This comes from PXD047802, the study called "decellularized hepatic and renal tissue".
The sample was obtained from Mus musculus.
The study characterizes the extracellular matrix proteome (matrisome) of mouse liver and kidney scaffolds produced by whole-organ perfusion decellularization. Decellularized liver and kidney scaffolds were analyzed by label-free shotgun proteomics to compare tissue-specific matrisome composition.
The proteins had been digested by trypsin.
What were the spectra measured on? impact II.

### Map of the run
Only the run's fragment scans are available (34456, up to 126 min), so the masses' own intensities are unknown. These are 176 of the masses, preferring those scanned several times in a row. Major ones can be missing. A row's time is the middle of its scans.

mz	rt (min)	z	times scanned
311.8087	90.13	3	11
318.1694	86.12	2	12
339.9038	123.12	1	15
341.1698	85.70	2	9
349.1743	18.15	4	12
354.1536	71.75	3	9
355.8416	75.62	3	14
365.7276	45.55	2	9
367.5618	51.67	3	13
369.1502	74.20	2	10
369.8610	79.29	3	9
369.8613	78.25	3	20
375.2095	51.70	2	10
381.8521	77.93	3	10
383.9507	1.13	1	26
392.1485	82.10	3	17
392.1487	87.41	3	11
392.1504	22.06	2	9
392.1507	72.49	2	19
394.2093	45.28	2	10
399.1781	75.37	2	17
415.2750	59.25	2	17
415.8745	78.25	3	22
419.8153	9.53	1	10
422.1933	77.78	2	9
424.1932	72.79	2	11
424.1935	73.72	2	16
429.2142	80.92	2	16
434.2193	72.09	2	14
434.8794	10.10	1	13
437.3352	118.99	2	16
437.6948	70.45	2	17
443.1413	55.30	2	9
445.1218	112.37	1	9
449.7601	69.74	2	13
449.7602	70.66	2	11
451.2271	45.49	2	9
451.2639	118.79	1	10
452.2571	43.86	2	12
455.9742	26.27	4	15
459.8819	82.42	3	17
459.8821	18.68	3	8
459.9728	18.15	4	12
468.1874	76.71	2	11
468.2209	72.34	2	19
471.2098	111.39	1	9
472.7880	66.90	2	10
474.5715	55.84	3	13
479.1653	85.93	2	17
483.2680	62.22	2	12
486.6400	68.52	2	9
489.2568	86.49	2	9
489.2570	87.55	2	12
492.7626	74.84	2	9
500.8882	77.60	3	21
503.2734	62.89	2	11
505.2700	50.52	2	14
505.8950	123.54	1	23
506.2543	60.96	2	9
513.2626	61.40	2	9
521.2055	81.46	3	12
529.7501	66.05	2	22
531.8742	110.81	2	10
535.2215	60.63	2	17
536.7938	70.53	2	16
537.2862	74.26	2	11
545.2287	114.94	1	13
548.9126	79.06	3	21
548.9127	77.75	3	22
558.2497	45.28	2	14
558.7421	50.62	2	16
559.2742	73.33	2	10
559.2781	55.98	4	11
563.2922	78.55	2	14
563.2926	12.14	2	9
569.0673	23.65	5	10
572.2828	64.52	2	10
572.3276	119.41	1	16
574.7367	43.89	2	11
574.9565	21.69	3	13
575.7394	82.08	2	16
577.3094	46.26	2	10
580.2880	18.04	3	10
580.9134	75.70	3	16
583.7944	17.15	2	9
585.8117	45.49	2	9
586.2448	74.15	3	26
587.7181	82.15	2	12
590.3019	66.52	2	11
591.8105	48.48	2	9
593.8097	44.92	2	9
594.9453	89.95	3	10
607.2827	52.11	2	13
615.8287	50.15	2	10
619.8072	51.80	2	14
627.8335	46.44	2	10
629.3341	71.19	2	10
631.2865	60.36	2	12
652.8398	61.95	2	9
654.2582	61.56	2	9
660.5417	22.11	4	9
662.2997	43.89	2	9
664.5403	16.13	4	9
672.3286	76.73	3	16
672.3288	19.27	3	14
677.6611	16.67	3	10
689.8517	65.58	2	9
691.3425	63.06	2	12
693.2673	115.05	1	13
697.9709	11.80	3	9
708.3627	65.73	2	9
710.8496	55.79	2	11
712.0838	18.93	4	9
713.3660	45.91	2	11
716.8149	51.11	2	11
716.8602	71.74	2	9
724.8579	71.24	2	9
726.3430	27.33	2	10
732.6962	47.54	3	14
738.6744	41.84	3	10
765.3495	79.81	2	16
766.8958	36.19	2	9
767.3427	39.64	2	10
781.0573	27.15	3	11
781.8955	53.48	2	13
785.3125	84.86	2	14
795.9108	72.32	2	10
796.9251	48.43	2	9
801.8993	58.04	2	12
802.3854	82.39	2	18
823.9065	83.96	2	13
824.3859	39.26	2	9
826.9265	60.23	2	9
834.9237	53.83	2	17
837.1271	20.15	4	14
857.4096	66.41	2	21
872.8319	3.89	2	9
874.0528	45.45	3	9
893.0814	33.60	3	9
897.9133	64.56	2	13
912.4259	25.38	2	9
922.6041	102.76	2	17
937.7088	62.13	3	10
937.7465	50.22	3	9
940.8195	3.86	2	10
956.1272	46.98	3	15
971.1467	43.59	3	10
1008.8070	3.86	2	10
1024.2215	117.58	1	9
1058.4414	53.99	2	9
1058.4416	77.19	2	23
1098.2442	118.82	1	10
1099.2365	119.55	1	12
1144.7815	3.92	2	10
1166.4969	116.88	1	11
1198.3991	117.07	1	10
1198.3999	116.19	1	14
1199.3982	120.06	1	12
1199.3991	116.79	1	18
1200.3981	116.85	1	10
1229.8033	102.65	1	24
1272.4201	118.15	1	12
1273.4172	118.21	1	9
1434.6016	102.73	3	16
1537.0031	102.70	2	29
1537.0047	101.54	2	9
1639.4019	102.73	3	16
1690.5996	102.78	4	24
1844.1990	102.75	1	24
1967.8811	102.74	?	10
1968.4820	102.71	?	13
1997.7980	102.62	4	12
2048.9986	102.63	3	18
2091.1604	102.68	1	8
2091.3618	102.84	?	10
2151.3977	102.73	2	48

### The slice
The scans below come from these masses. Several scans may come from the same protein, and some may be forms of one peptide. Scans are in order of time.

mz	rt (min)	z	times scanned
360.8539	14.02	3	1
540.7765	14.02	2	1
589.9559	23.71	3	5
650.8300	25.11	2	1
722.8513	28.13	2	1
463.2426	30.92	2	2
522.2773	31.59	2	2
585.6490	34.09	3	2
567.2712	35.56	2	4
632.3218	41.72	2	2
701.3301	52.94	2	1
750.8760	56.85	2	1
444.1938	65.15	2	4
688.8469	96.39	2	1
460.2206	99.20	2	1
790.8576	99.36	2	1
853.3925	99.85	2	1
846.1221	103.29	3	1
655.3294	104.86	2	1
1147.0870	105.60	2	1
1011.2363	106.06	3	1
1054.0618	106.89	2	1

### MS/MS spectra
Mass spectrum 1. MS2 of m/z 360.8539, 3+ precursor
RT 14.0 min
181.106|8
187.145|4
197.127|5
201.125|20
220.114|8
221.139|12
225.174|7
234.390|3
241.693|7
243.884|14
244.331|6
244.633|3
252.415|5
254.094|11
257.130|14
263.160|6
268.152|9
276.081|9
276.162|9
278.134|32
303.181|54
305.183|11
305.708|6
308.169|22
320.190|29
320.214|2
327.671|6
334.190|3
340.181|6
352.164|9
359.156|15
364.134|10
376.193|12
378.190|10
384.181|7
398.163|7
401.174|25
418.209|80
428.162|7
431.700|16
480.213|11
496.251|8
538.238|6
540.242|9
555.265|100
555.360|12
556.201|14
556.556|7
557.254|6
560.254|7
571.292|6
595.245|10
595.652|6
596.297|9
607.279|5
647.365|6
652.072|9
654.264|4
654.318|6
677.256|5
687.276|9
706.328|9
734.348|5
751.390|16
Assigned peaks:
| m/z | ion |
|---|---|
| 303.181 | y3 |
| 418.209 | y4 |
| 555.265 | y5 |
| 278.134 | y5²⁺ |
| 327.671 | y6²⁺ |
| 751.390 | y7 |
| 376.193 | y7²⁺ |
| 201.125 | b2 |
| 401.174 | y4-NH3 |
| 538.238 | y5-NH3 |
| 734.348 | y7-NH3 |
| 334.190 | internal-PVH |
| 352.164 | internal-VHD |
Call: TVEPVHDGAR
Chance of being right: 0.99

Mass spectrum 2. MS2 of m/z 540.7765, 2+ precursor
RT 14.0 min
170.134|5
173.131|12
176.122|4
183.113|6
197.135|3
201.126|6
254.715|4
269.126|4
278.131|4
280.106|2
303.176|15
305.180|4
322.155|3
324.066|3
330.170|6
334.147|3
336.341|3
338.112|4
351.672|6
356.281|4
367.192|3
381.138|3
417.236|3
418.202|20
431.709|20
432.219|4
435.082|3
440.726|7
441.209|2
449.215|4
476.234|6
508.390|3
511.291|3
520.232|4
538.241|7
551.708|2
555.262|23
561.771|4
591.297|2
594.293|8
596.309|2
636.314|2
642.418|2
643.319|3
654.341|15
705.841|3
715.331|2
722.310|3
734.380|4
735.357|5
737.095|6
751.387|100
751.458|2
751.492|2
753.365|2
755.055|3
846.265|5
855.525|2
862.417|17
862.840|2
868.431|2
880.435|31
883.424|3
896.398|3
The same neutral mass as scan 1, in a different charge state and at about the same time. Shared peaks include scan 1's b2, y3, y4, y5, y5²⁺ and y7.
Assigned peaks:
| m/z | ion |
|---|---|
| 303.176 | y3 |
| 418.202 | y4 |
| 555.262 | y5 |
| 278.131 | y5²⁺ |
| 654.341 | y6 |
| 751.387 | y7 |
| 880.435 | y8 |
| 440.726 | y8²⁺ |
| 201.126 | b2 |
| 330.170 | b3 |
| 538.241 | y5-NH3 |
| 269.126 | y5-H2O²⁺ |
| 636.314 | y6-H2O |
| 367.192 | y7-H2O²⁺ |
| 862.417 | y8-H2O |
| 431.709 | y8-H2O²⁺ |
| 183.113 | b2-H2O |
| 173.131 | a2 |
| 449.215 | internal-PVHD |
Call: TVEPVHDGAR
Chance of being right: 0.99

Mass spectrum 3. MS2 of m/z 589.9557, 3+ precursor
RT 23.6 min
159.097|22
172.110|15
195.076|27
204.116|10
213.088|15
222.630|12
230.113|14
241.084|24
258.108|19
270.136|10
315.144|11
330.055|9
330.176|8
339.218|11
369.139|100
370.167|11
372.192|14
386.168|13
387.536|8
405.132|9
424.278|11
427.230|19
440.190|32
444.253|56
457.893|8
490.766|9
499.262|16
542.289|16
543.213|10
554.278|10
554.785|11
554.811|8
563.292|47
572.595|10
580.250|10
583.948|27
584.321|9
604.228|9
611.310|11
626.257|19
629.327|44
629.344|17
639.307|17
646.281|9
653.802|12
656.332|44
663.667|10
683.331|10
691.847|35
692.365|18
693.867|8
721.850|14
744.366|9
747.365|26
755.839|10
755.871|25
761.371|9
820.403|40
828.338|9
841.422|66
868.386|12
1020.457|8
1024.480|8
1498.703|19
Assigned peaks:
| m/z | ion |
|---|---|
| 444.253 | y4 |
| 222.630 | y4²⁺ |
| 629.344 | y6 |
| 744.366 | y7 |
| 841.422 | y8 |
| 499.262 | y9²⁺ |
| 563.292 | y10²⁺ |
| 656.332 | y11²⁺ |
| 691.847 | y12²⁺ |
| 755.871 | y13²⁺ |
| 820.403 | y14²⁺ |
| 258.108 | b2 |
| 386.168 | b3 |
| 1024.480 | b8 |
| 330.176 | y3-NH3 |
| 427.230 | y4-NH3 |
| 554.278 | y10-H2O²⁺ |
| 554.785 | y10-NH3²⁺ |
| 683.331 | y12-NH3²⁺ |
| 747.365 | y13-NH3²⁺ |
| 241.084 | b2-NH3 |
| 369.139 | b3-NH3 |
| 626.257 | b5-NH3 |
| 653.802 | b11-H2O²⁺ |
| 230.113 | a2 |
| 583.948 | precursor-H2O³⁺ |
| 213.088 | internal-PD |
| 315.144 | internal-WQ |
Call: QEQAWQRPDGQPATR
Chance of being right: 0.99

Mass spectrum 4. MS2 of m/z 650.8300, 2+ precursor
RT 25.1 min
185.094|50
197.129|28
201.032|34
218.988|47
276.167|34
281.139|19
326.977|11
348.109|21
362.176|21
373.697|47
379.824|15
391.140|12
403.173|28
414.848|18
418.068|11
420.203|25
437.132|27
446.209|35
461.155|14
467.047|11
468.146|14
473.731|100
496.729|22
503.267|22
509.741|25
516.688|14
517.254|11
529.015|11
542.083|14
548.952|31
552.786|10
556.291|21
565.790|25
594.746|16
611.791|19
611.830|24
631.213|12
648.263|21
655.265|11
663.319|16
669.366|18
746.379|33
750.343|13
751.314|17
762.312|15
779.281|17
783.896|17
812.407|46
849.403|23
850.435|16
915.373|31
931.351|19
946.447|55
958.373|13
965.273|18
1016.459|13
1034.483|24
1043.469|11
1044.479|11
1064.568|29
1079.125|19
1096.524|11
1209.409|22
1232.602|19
Assigned peaks:
| m/z | ion |
|---|---|
| 276.167 | y2 |
| 750.343 | y7 |
| 849.403 | y8 |
| 946.447 | y9 |
| 473.731 | y9²⁺ |
| 517.254 | y10²⁺ |
| 1016.459 | y10-NH3 |
Call: AVPSPVSNSADTR
Chance of being right: 0.80

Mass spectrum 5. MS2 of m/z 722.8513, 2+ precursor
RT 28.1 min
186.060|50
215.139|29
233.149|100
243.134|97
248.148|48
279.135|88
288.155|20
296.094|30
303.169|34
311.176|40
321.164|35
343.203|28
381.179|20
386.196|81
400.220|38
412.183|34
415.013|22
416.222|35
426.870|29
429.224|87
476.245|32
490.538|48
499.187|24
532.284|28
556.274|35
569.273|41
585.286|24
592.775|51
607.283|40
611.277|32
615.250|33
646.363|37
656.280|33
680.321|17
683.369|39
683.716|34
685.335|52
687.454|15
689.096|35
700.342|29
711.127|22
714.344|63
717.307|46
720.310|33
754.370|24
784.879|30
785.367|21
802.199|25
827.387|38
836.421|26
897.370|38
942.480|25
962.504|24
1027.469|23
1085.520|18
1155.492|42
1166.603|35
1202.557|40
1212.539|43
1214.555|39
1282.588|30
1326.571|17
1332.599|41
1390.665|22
Assigned peaks:
| m/z | ion |
|---|---|
| 233.149 | y2 |
| 1202.557 | y12 |
| 243.134 | b2 |
| 827.387 | b8 |
| 1027.469 | b10 |
| 1212.539 | b12 |
| 400.220 | y4-H2O |
| 836.421 | y8-H2O |
| 592.775 | y12-H2O²⁺ |
| 215.139 | a2 |
Call: IESSSSHVAEGQTL
Chance of being right: 0.65

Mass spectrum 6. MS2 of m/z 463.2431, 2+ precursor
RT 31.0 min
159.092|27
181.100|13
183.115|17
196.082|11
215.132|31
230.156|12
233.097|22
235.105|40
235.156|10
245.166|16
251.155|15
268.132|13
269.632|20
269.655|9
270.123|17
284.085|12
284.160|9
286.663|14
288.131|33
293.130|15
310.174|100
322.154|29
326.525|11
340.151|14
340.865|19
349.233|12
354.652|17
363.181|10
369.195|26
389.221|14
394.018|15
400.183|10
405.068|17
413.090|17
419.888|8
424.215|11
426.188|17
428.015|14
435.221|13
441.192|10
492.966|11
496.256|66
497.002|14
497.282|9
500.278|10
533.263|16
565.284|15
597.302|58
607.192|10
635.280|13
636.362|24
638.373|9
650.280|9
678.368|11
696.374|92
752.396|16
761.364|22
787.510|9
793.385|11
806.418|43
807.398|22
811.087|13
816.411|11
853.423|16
Assigned peaks:
| m/z | ion |
|---|---|
| 310.174 | y2 |
| 496.256 | y3 |
| 597.302 | y4 |
| 696.374 | y5 |
| 678.368 | y5-H2O |
| 806.418 | y6-H2O |
| 807.398 | y6-NH3 |
| 761.364 | b6-H2O |
| 159.092 | imm(W) |
Call: TQVTWYK
Chance of being right: 0.95

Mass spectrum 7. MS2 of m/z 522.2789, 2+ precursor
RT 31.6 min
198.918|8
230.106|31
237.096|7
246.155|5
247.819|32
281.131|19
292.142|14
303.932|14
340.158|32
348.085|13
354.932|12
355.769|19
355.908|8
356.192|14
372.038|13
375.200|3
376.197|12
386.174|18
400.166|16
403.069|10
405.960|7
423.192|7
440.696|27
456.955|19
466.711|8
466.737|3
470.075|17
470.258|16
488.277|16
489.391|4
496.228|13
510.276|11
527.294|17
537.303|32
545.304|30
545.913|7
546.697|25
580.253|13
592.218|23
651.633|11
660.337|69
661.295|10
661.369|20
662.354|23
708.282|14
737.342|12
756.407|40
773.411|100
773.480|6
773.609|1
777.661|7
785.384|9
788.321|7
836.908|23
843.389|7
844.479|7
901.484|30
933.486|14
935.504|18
Assigned peaks:
| m/z | ion |
|---|---|
| 246.155 | y2 |
| 375.200 | y3 |
| 488.277 | y4 |
| 545.304 | y5 |
| 660.337 | y6 |
| 773.411 | y7 |
| 901.484 | y8 |
| 527.294 | y5-H2O |
Call: AAQLDGLEAR
Chance of being right: 0.99

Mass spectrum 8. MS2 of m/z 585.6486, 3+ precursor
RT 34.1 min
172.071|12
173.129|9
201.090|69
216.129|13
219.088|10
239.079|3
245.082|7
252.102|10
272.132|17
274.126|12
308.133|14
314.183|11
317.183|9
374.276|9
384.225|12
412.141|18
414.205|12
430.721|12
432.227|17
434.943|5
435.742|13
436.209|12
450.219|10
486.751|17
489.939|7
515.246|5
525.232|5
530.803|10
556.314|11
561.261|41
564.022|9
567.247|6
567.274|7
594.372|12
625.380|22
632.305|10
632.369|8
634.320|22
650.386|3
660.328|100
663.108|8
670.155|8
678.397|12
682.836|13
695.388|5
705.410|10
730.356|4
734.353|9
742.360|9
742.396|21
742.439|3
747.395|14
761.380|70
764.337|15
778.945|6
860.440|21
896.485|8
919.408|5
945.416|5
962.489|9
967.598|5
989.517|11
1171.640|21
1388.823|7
Assigned peaks:
| m/z | ion |
|---|---|
| 432.227 | y3 |
| 561.261 | y4 |
| 660.328 | y5 |
| 761.380 | y6 |
| 860.440 | y7 |
| 430.721 | y7²⁺ |
| 1171.640 | y10 |
| 742.396 | y13²⁺ |
| 201.090 | b2 |
| 414.205 | y3-H2O |
| 272.132 | y4-H2O²⁺ |
| 567.274 | b6-NH3 |
| 384.225 | internal-APSK |
Call: AEAPSKPITVTVEEQR
Chance of being right: 0.99

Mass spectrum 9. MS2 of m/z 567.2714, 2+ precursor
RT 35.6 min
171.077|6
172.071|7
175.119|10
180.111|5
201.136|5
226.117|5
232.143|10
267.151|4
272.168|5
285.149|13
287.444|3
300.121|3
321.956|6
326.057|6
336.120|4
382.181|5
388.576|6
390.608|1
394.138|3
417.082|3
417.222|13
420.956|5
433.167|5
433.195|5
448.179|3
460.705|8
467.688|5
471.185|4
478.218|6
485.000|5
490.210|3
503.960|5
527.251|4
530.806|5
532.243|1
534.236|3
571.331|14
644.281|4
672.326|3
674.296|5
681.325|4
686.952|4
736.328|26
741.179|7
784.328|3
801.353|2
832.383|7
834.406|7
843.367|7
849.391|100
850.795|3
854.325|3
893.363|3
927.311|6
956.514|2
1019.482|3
Assigned peaks:
| m/z | ion |
|---|---|
| 175.119 | y1 |
| 232.143 | y2 |
| 417.222 | y5 |
| 532.243 | y6 |
| 736.328 | y8 |
| 849.391 | y9 |
| 1019.482 | y11 |
| 172.071 | b2 |
| 171.077 | internal-P[Oxidation]G |
Call: NGLP[Oxidation]GFDGAGGR
Chance of being right: 0.90

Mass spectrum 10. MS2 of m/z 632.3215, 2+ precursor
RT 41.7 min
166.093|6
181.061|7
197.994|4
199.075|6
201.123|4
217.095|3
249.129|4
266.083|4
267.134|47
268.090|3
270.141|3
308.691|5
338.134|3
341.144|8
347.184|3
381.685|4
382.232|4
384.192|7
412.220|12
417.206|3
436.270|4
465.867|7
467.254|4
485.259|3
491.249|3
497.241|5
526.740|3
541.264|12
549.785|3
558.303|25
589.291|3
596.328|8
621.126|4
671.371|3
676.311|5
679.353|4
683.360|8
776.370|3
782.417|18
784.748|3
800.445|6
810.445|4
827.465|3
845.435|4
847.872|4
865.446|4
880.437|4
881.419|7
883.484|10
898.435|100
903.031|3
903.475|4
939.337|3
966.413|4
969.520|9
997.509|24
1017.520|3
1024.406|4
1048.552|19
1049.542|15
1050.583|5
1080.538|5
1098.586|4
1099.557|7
Assigned peaks:
| m/z | ion |
|---|---|
| 267.134 | y2 |
| 1048.552 | y10 |
| 558.303 | b5 |
| 898.435 | b9 |
| 997.509 | b10 |
| 549.785 | b11²⁺ |
| 199.075 | b2-NH3 |
| 384.192 | b4-H2O |
| 541.264 | b5-NH3 |
| 880.437 | b9-H2O |
| 881.419 | b9-NH3 |
| 1080.538 | b11-H2O |
| 969.520 | a10 |
| 201.123 | internal-VT |
| 341.144 | internal-PGAD |
Call: SQSVRPGADVTF
Chance of being right: 0.70

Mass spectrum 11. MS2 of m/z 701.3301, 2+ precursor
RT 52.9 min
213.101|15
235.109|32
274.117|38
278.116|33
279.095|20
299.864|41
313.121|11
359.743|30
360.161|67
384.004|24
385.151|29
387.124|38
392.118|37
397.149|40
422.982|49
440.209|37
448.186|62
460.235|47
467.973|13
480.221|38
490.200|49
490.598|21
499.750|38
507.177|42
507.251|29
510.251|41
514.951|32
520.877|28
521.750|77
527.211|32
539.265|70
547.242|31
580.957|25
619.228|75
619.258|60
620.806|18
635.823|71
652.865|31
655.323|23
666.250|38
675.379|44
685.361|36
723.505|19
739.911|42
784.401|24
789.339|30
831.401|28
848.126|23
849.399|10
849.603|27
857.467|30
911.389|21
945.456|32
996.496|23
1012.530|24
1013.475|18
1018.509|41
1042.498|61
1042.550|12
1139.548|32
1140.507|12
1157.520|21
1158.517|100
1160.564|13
Assigned peaks:
| m/z | ion |
|---|---|
| 448.186 | y3 |
| 619.258 | y5 |
| 831.401 | y7 |
| 945.456 | y8 |
| 1042.498 | y9 |
| 521.750 | y9²⁺ |
| 1157.520 | y10 |
| 360.161 | b3 |
| 1140.507 | y10-NH3 |
Call: IMDPNIVGNEHY
Chance of being right: 0.99

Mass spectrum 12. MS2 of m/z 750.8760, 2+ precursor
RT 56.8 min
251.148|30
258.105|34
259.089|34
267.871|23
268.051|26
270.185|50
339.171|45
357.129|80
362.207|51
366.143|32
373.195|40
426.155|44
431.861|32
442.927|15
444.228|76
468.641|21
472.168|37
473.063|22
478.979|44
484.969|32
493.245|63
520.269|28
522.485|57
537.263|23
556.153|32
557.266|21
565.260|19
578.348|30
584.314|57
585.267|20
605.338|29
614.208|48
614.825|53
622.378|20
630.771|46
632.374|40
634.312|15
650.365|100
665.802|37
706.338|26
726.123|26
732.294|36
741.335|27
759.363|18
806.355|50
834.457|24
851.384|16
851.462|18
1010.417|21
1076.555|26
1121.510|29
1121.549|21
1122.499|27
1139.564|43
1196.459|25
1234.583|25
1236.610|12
Assigned peaks:
| m/z | ion |
|---|---|
| 851.384 | y8 |
| 251.148 | b2 |
| 650.365 | b6 |
| 834.457 | b8 |
| 1121.510 | b11 |
| 1234.583 | b12 |
| 362.207 | y3-H2O |
Call: IHGQTIPSDGDIFT
Chance of being right: 0.45

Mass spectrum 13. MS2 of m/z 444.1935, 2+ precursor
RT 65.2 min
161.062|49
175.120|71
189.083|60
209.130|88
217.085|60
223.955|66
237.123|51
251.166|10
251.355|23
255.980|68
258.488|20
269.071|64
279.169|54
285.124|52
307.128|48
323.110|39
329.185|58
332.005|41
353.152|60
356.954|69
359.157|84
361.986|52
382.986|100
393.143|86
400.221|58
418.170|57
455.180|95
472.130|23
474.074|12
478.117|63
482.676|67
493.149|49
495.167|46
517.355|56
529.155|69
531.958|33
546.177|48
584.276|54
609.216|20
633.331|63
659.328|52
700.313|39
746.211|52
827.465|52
Assigned peaks: nothing assigned
Call: no reliable match

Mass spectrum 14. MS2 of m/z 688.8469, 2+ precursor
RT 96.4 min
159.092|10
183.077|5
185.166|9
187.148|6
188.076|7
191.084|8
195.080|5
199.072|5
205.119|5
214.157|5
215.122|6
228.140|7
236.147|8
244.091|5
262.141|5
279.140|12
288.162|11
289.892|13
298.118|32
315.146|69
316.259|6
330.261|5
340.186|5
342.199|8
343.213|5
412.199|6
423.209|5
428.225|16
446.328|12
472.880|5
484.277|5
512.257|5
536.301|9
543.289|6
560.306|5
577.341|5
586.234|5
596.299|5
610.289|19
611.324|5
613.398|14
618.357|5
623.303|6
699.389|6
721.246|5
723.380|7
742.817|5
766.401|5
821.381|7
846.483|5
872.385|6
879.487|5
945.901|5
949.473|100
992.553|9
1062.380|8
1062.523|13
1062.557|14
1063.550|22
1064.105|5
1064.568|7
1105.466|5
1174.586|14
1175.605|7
Assigned peaks:
| m/z | ion |
|---|---|
| 262.141 | y2 |
| 610.289 | y5 |
| 723.380 | y6 |
| 949.473 | y8 |
| 1062.557 | y9 |
| 315.146 | b2 |
| 428.225 | b3 |
| 298.118 | b2-NH3 |
| 159.092 | imm(W) |
Call: WQLPEIYQGDK
Chance of being right: 0.98

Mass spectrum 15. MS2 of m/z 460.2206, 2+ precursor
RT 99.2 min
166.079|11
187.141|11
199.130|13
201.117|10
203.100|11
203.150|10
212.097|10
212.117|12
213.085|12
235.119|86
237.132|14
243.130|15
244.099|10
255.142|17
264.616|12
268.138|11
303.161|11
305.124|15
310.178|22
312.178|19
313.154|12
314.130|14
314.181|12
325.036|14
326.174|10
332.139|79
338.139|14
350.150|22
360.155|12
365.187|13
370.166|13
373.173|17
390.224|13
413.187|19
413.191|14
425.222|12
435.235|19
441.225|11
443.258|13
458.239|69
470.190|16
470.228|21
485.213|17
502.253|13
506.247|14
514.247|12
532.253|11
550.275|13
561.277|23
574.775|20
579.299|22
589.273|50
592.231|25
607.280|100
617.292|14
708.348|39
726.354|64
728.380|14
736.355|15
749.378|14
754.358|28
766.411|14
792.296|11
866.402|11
Assigned peaks:
| m/z | ion |
|---|---|
| 313.154 | y2 |
| 235.119 | b2 |
| 350.150 | b3 |
| 607.280 | b6 |
| 754.358 | b7 |
| 332.139 | b3-H2O |
| 532.253 | b5-H2O |
| 589.273 | b6-H2O |
| 736.355 | b7-H2O |
| 726.354 | a7 |
| 373.173 | internal-DLSG |
| 470.228 | internal-PDLSG |
| 617.292 | internal-PDLSGF |
Call: HPDLSGFF
Chance of being right: 0.90

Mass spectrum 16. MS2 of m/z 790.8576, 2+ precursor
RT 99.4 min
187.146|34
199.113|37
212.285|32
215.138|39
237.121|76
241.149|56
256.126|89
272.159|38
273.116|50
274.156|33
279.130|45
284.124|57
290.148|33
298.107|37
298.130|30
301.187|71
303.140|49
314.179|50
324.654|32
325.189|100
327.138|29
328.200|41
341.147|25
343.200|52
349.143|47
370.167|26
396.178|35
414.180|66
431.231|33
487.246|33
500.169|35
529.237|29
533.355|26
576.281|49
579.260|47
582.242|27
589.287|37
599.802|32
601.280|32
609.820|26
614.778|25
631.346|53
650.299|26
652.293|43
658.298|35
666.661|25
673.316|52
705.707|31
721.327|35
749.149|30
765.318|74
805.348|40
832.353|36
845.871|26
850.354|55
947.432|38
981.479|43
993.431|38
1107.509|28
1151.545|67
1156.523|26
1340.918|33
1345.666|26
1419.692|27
Assigned peaks:
| m/z | ion |
|---|---|
| 303.140 | y2 |
| 579.260 | y4 |
| 650.299 | y5 |
| 765.318 | y6 |
| 993.431 | y8 |
| 343.200 | b4 |
| 414.180 | y3-H2O |
| 325.189 | b4-H2O |
Call: AGLTMNDIDAFEFH
Chance of being right: 0.90

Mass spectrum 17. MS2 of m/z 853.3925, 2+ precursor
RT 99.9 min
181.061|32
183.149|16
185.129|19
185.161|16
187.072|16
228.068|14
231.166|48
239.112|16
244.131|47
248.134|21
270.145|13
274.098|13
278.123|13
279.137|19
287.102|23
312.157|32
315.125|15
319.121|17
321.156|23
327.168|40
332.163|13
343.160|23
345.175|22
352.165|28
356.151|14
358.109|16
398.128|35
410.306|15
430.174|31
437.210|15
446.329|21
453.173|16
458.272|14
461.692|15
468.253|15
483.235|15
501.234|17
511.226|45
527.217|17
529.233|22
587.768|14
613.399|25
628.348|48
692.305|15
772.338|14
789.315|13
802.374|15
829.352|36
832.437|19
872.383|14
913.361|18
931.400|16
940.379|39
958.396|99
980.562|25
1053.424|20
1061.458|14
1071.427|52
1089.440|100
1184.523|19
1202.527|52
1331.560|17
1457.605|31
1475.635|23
Assigned peaks:
| m/z | ion |
|---|---|
| 231.166 | y2 |
| 187.072 | b2 |
| 529.233 | b5 |
| 692.305 | b6 |
| 829.352 | b7 |
| 958.396 | b8 |
| 1089.440 | b9 |
| 1202.527 | b10 |
| 1331.560 | b11 |
| 1475.635 | b13 |
| 398.128 | b4-H2O |
| 511.226 | b5-H2O |
| 940.379 | b8-H2O |
| 1071.427 | b9-H2O |
| 1184.523 | b10-H2O |
| 1457.605 | b13-H2O |
| 501.234 | a5 |
| 244.131 | internal-SGV |
| 287.102 | internal-GND |
| 430.174 | internal-YHE |
Call: EGNDLYHEMIESGVI
Chance of being right: 0.99

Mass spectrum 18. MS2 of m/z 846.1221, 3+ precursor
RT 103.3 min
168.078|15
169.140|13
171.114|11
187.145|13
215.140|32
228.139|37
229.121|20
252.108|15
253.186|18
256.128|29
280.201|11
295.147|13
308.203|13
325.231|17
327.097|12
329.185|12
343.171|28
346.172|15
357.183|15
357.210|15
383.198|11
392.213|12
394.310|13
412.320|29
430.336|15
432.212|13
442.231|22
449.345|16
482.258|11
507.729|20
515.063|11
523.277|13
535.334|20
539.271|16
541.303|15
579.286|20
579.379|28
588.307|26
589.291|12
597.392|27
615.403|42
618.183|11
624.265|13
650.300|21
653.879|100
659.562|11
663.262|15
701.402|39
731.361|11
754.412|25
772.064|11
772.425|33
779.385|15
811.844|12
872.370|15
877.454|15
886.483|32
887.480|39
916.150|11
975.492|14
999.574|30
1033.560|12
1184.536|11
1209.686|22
Assigned peaks:
| m/z | ion |
|---|---|
| 588.307 | y5 |
| 701.402 | y6 |
| 772.425 | y7 |
| 886.483 | y8 |
| 999.574 | y9 |
| 1209.686 | y11 |
| 653.879 | y12²⁺ |
| 228.139 | b3 |
| 442.231 | b5 |
| 541.303 | b6 |
| 343.171 | y3-NH3 |
| 754.412 | y7-H2O |
Call: GAVVDVQFDEGLPPILNALEVQGR
Chance of being right: 0.90

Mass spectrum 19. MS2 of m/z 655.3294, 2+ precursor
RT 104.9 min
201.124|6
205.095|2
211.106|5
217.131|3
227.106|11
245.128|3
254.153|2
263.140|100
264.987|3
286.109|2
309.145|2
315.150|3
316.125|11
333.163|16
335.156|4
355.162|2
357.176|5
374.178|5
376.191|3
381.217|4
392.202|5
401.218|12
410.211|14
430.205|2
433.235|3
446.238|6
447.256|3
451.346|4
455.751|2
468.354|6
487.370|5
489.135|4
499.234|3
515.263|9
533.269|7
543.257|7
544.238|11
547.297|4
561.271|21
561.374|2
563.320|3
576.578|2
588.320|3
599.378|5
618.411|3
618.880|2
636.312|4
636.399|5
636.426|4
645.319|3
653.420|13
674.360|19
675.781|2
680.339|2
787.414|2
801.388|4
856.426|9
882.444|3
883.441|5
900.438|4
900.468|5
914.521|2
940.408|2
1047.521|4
Assigned peaks:
| m/z | ion |
|---|---|
| 263.140 | y2 |
| 410.211 | y3 |
| 636.312 | y5 |
| 333.163 | b3 |
| 446.238 | b4 |
| 561.271 | b5 |
| 674.360 | b6 |
| 900.438 | b8 |
| 1047.521 | b9 |
| 245.128 | y2-H2O |
| 392.202 | y3-H2O |
| 315.150 | b3-H2O |
| 316.125 | b3-NH3 |
| 543.257 | b5-H2O |
| 544.238 | b5-NH3 |
| 882.444 | b8-H2O |
| 883.441 | b8-NH3 |
| 227.106 | internal-PE |
| 376.191 | internal-FID |
Call: QGFIDLPEFPF
Chance of being right: 0.99

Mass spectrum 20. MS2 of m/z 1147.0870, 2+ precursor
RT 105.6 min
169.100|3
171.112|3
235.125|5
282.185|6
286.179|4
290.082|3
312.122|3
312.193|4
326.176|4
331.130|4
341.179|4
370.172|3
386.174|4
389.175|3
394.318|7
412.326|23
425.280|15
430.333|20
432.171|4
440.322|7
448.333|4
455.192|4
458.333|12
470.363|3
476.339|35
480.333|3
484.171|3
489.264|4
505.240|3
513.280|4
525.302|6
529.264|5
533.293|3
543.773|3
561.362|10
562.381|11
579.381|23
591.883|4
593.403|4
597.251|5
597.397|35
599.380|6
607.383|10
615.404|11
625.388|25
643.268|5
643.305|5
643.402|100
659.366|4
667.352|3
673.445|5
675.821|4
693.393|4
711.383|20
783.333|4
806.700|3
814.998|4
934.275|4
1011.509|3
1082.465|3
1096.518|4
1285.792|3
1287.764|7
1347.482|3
Assigned peaks: nothing assigned
Call: none found

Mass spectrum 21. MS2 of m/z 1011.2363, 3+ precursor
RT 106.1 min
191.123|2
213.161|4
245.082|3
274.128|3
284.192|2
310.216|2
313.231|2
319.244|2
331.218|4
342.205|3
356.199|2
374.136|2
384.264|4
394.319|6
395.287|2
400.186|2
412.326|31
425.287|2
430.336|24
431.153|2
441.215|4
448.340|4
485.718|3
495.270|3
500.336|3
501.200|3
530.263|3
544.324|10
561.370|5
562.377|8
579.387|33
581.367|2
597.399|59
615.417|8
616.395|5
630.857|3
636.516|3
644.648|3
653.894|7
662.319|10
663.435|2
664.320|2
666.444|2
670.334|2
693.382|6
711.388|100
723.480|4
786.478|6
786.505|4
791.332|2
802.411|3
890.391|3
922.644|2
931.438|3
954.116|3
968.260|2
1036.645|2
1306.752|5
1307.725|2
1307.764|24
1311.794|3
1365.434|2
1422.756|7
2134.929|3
Assigned peaks:
| m/z | ion |
|---|---|
| 1306.752 | y12 |
| 213.161 | b2 |
| 723.480 | b8 |
| 1036.645 | b11 |
Call: IVAVIGAVVDVQFDEGLPPILNALEVQGR
Chance of being right: 0.60

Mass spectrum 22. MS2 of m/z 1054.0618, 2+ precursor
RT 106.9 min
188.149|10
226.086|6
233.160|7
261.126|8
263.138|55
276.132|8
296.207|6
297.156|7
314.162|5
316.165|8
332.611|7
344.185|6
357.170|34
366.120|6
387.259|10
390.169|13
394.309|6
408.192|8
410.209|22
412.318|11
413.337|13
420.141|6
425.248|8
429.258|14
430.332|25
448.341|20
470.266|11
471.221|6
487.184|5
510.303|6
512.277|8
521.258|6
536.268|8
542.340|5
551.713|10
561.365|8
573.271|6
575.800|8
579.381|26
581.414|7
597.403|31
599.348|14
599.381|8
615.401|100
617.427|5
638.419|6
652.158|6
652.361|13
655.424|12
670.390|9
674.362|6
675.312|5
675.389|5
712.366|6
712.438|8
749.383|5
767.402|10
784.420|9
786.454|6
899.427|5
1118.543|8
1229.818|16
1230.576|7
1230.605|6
Assigned peaks:
| m/z | ion |
|---|---|
| 263.138 | y2 |
| 410.209 | y3 |
| 357.170 | b3 |
| 470.266 | b4 |
| 670.390 | b6 |
| 784.420 | b7 |
| 1230.605 | b11 |
| 652.361 | b6-H2O |
| 767.402 | b7-NH3 |
| 390.169 | internal-PYE |
Call: LENLSLNPYEGLLLQFPF
Chance of being right: 0.90

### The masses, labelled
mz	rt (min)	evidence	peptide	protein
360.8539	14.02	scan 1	TVEPVHDGAR	Hspg2
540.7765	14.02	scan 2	TVEPVHDGAR	Hspg2
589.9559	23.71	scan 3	QEQAWQRPDGQPATR	Hspg2
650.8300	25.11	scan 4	AVPSPVSNSADTR (uncertain)	Lamb2, if the peptide is right
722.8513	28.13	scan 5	IESSSSHVAEGQTL (uncertain)	Hspg2, if the peptide is right
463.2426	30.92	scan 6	TQVTWYK	Hspg2
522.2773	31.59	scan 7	AAQLDGLEAR	Lamb2
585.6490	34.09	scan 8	AEAPSKPITVTVEEQR	Hspg2
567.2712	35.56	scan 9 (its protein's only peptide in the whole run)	NGLP[Oxidation]GFDGAGGR	Col4a5 (rests on one peptide)
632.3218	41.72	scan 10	SQSVRPGADVTF (uncertain)	Hspg2, if the peptide is right
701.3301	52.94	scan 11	IMDPNIVGNEHY	Atp5f1b
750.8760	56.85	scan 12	IHGQTIPSDGDIFT (only a guess)	Aldh1a1, if the peptide is right
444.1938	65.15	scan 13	unlabelled	-
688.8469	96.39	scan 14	WQLPEIYQGDK	Hspg2
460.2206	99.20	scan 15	HPDLSGFF	Fga
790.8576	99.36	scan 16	AGLTMNDIDAFEFH	Hadhb
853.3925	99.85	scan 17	EGNDLYHEMIESGVI	Atp5f1b
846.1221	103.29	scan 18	GAVVDVQFDEGLPPILNALEVQGR	Atp5f1b
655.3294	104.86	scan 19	QGFIDLPEFPF	Bhmt
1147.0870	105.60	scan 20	unlabelled	-
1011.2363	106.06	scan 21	IVAVIGAVVDVQFDEGLPPILNALEVQGR (uncertain)	Atp5f1b, if the peptide is right
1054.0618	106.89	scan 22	LENLSLNPYEGLLLQFPF	Slc3a2

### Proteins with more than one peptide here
- Scans 1, 2, 3, 6, 8 and 14: 5 peptides of Basement membrane-specific heparan sulfate proteoglycan core protein (Hspg2, E9PZ16). These scans cover residues 1060-1074, 1372-1381, 1397-1407, 1763-1778 and 2079-2085 of its 4383 residues. Scans 5 and 10 may belong here too.
- Scans 11, 17 and 18: 3 peptides of ATP synthase F(1) complex catalytic subunit beta, mitochondrial (Atp5f1b, P56480). These scans cover residues 68-91, 242-256 and 407-418 of its 529 residues. Scan 21 may belong here too.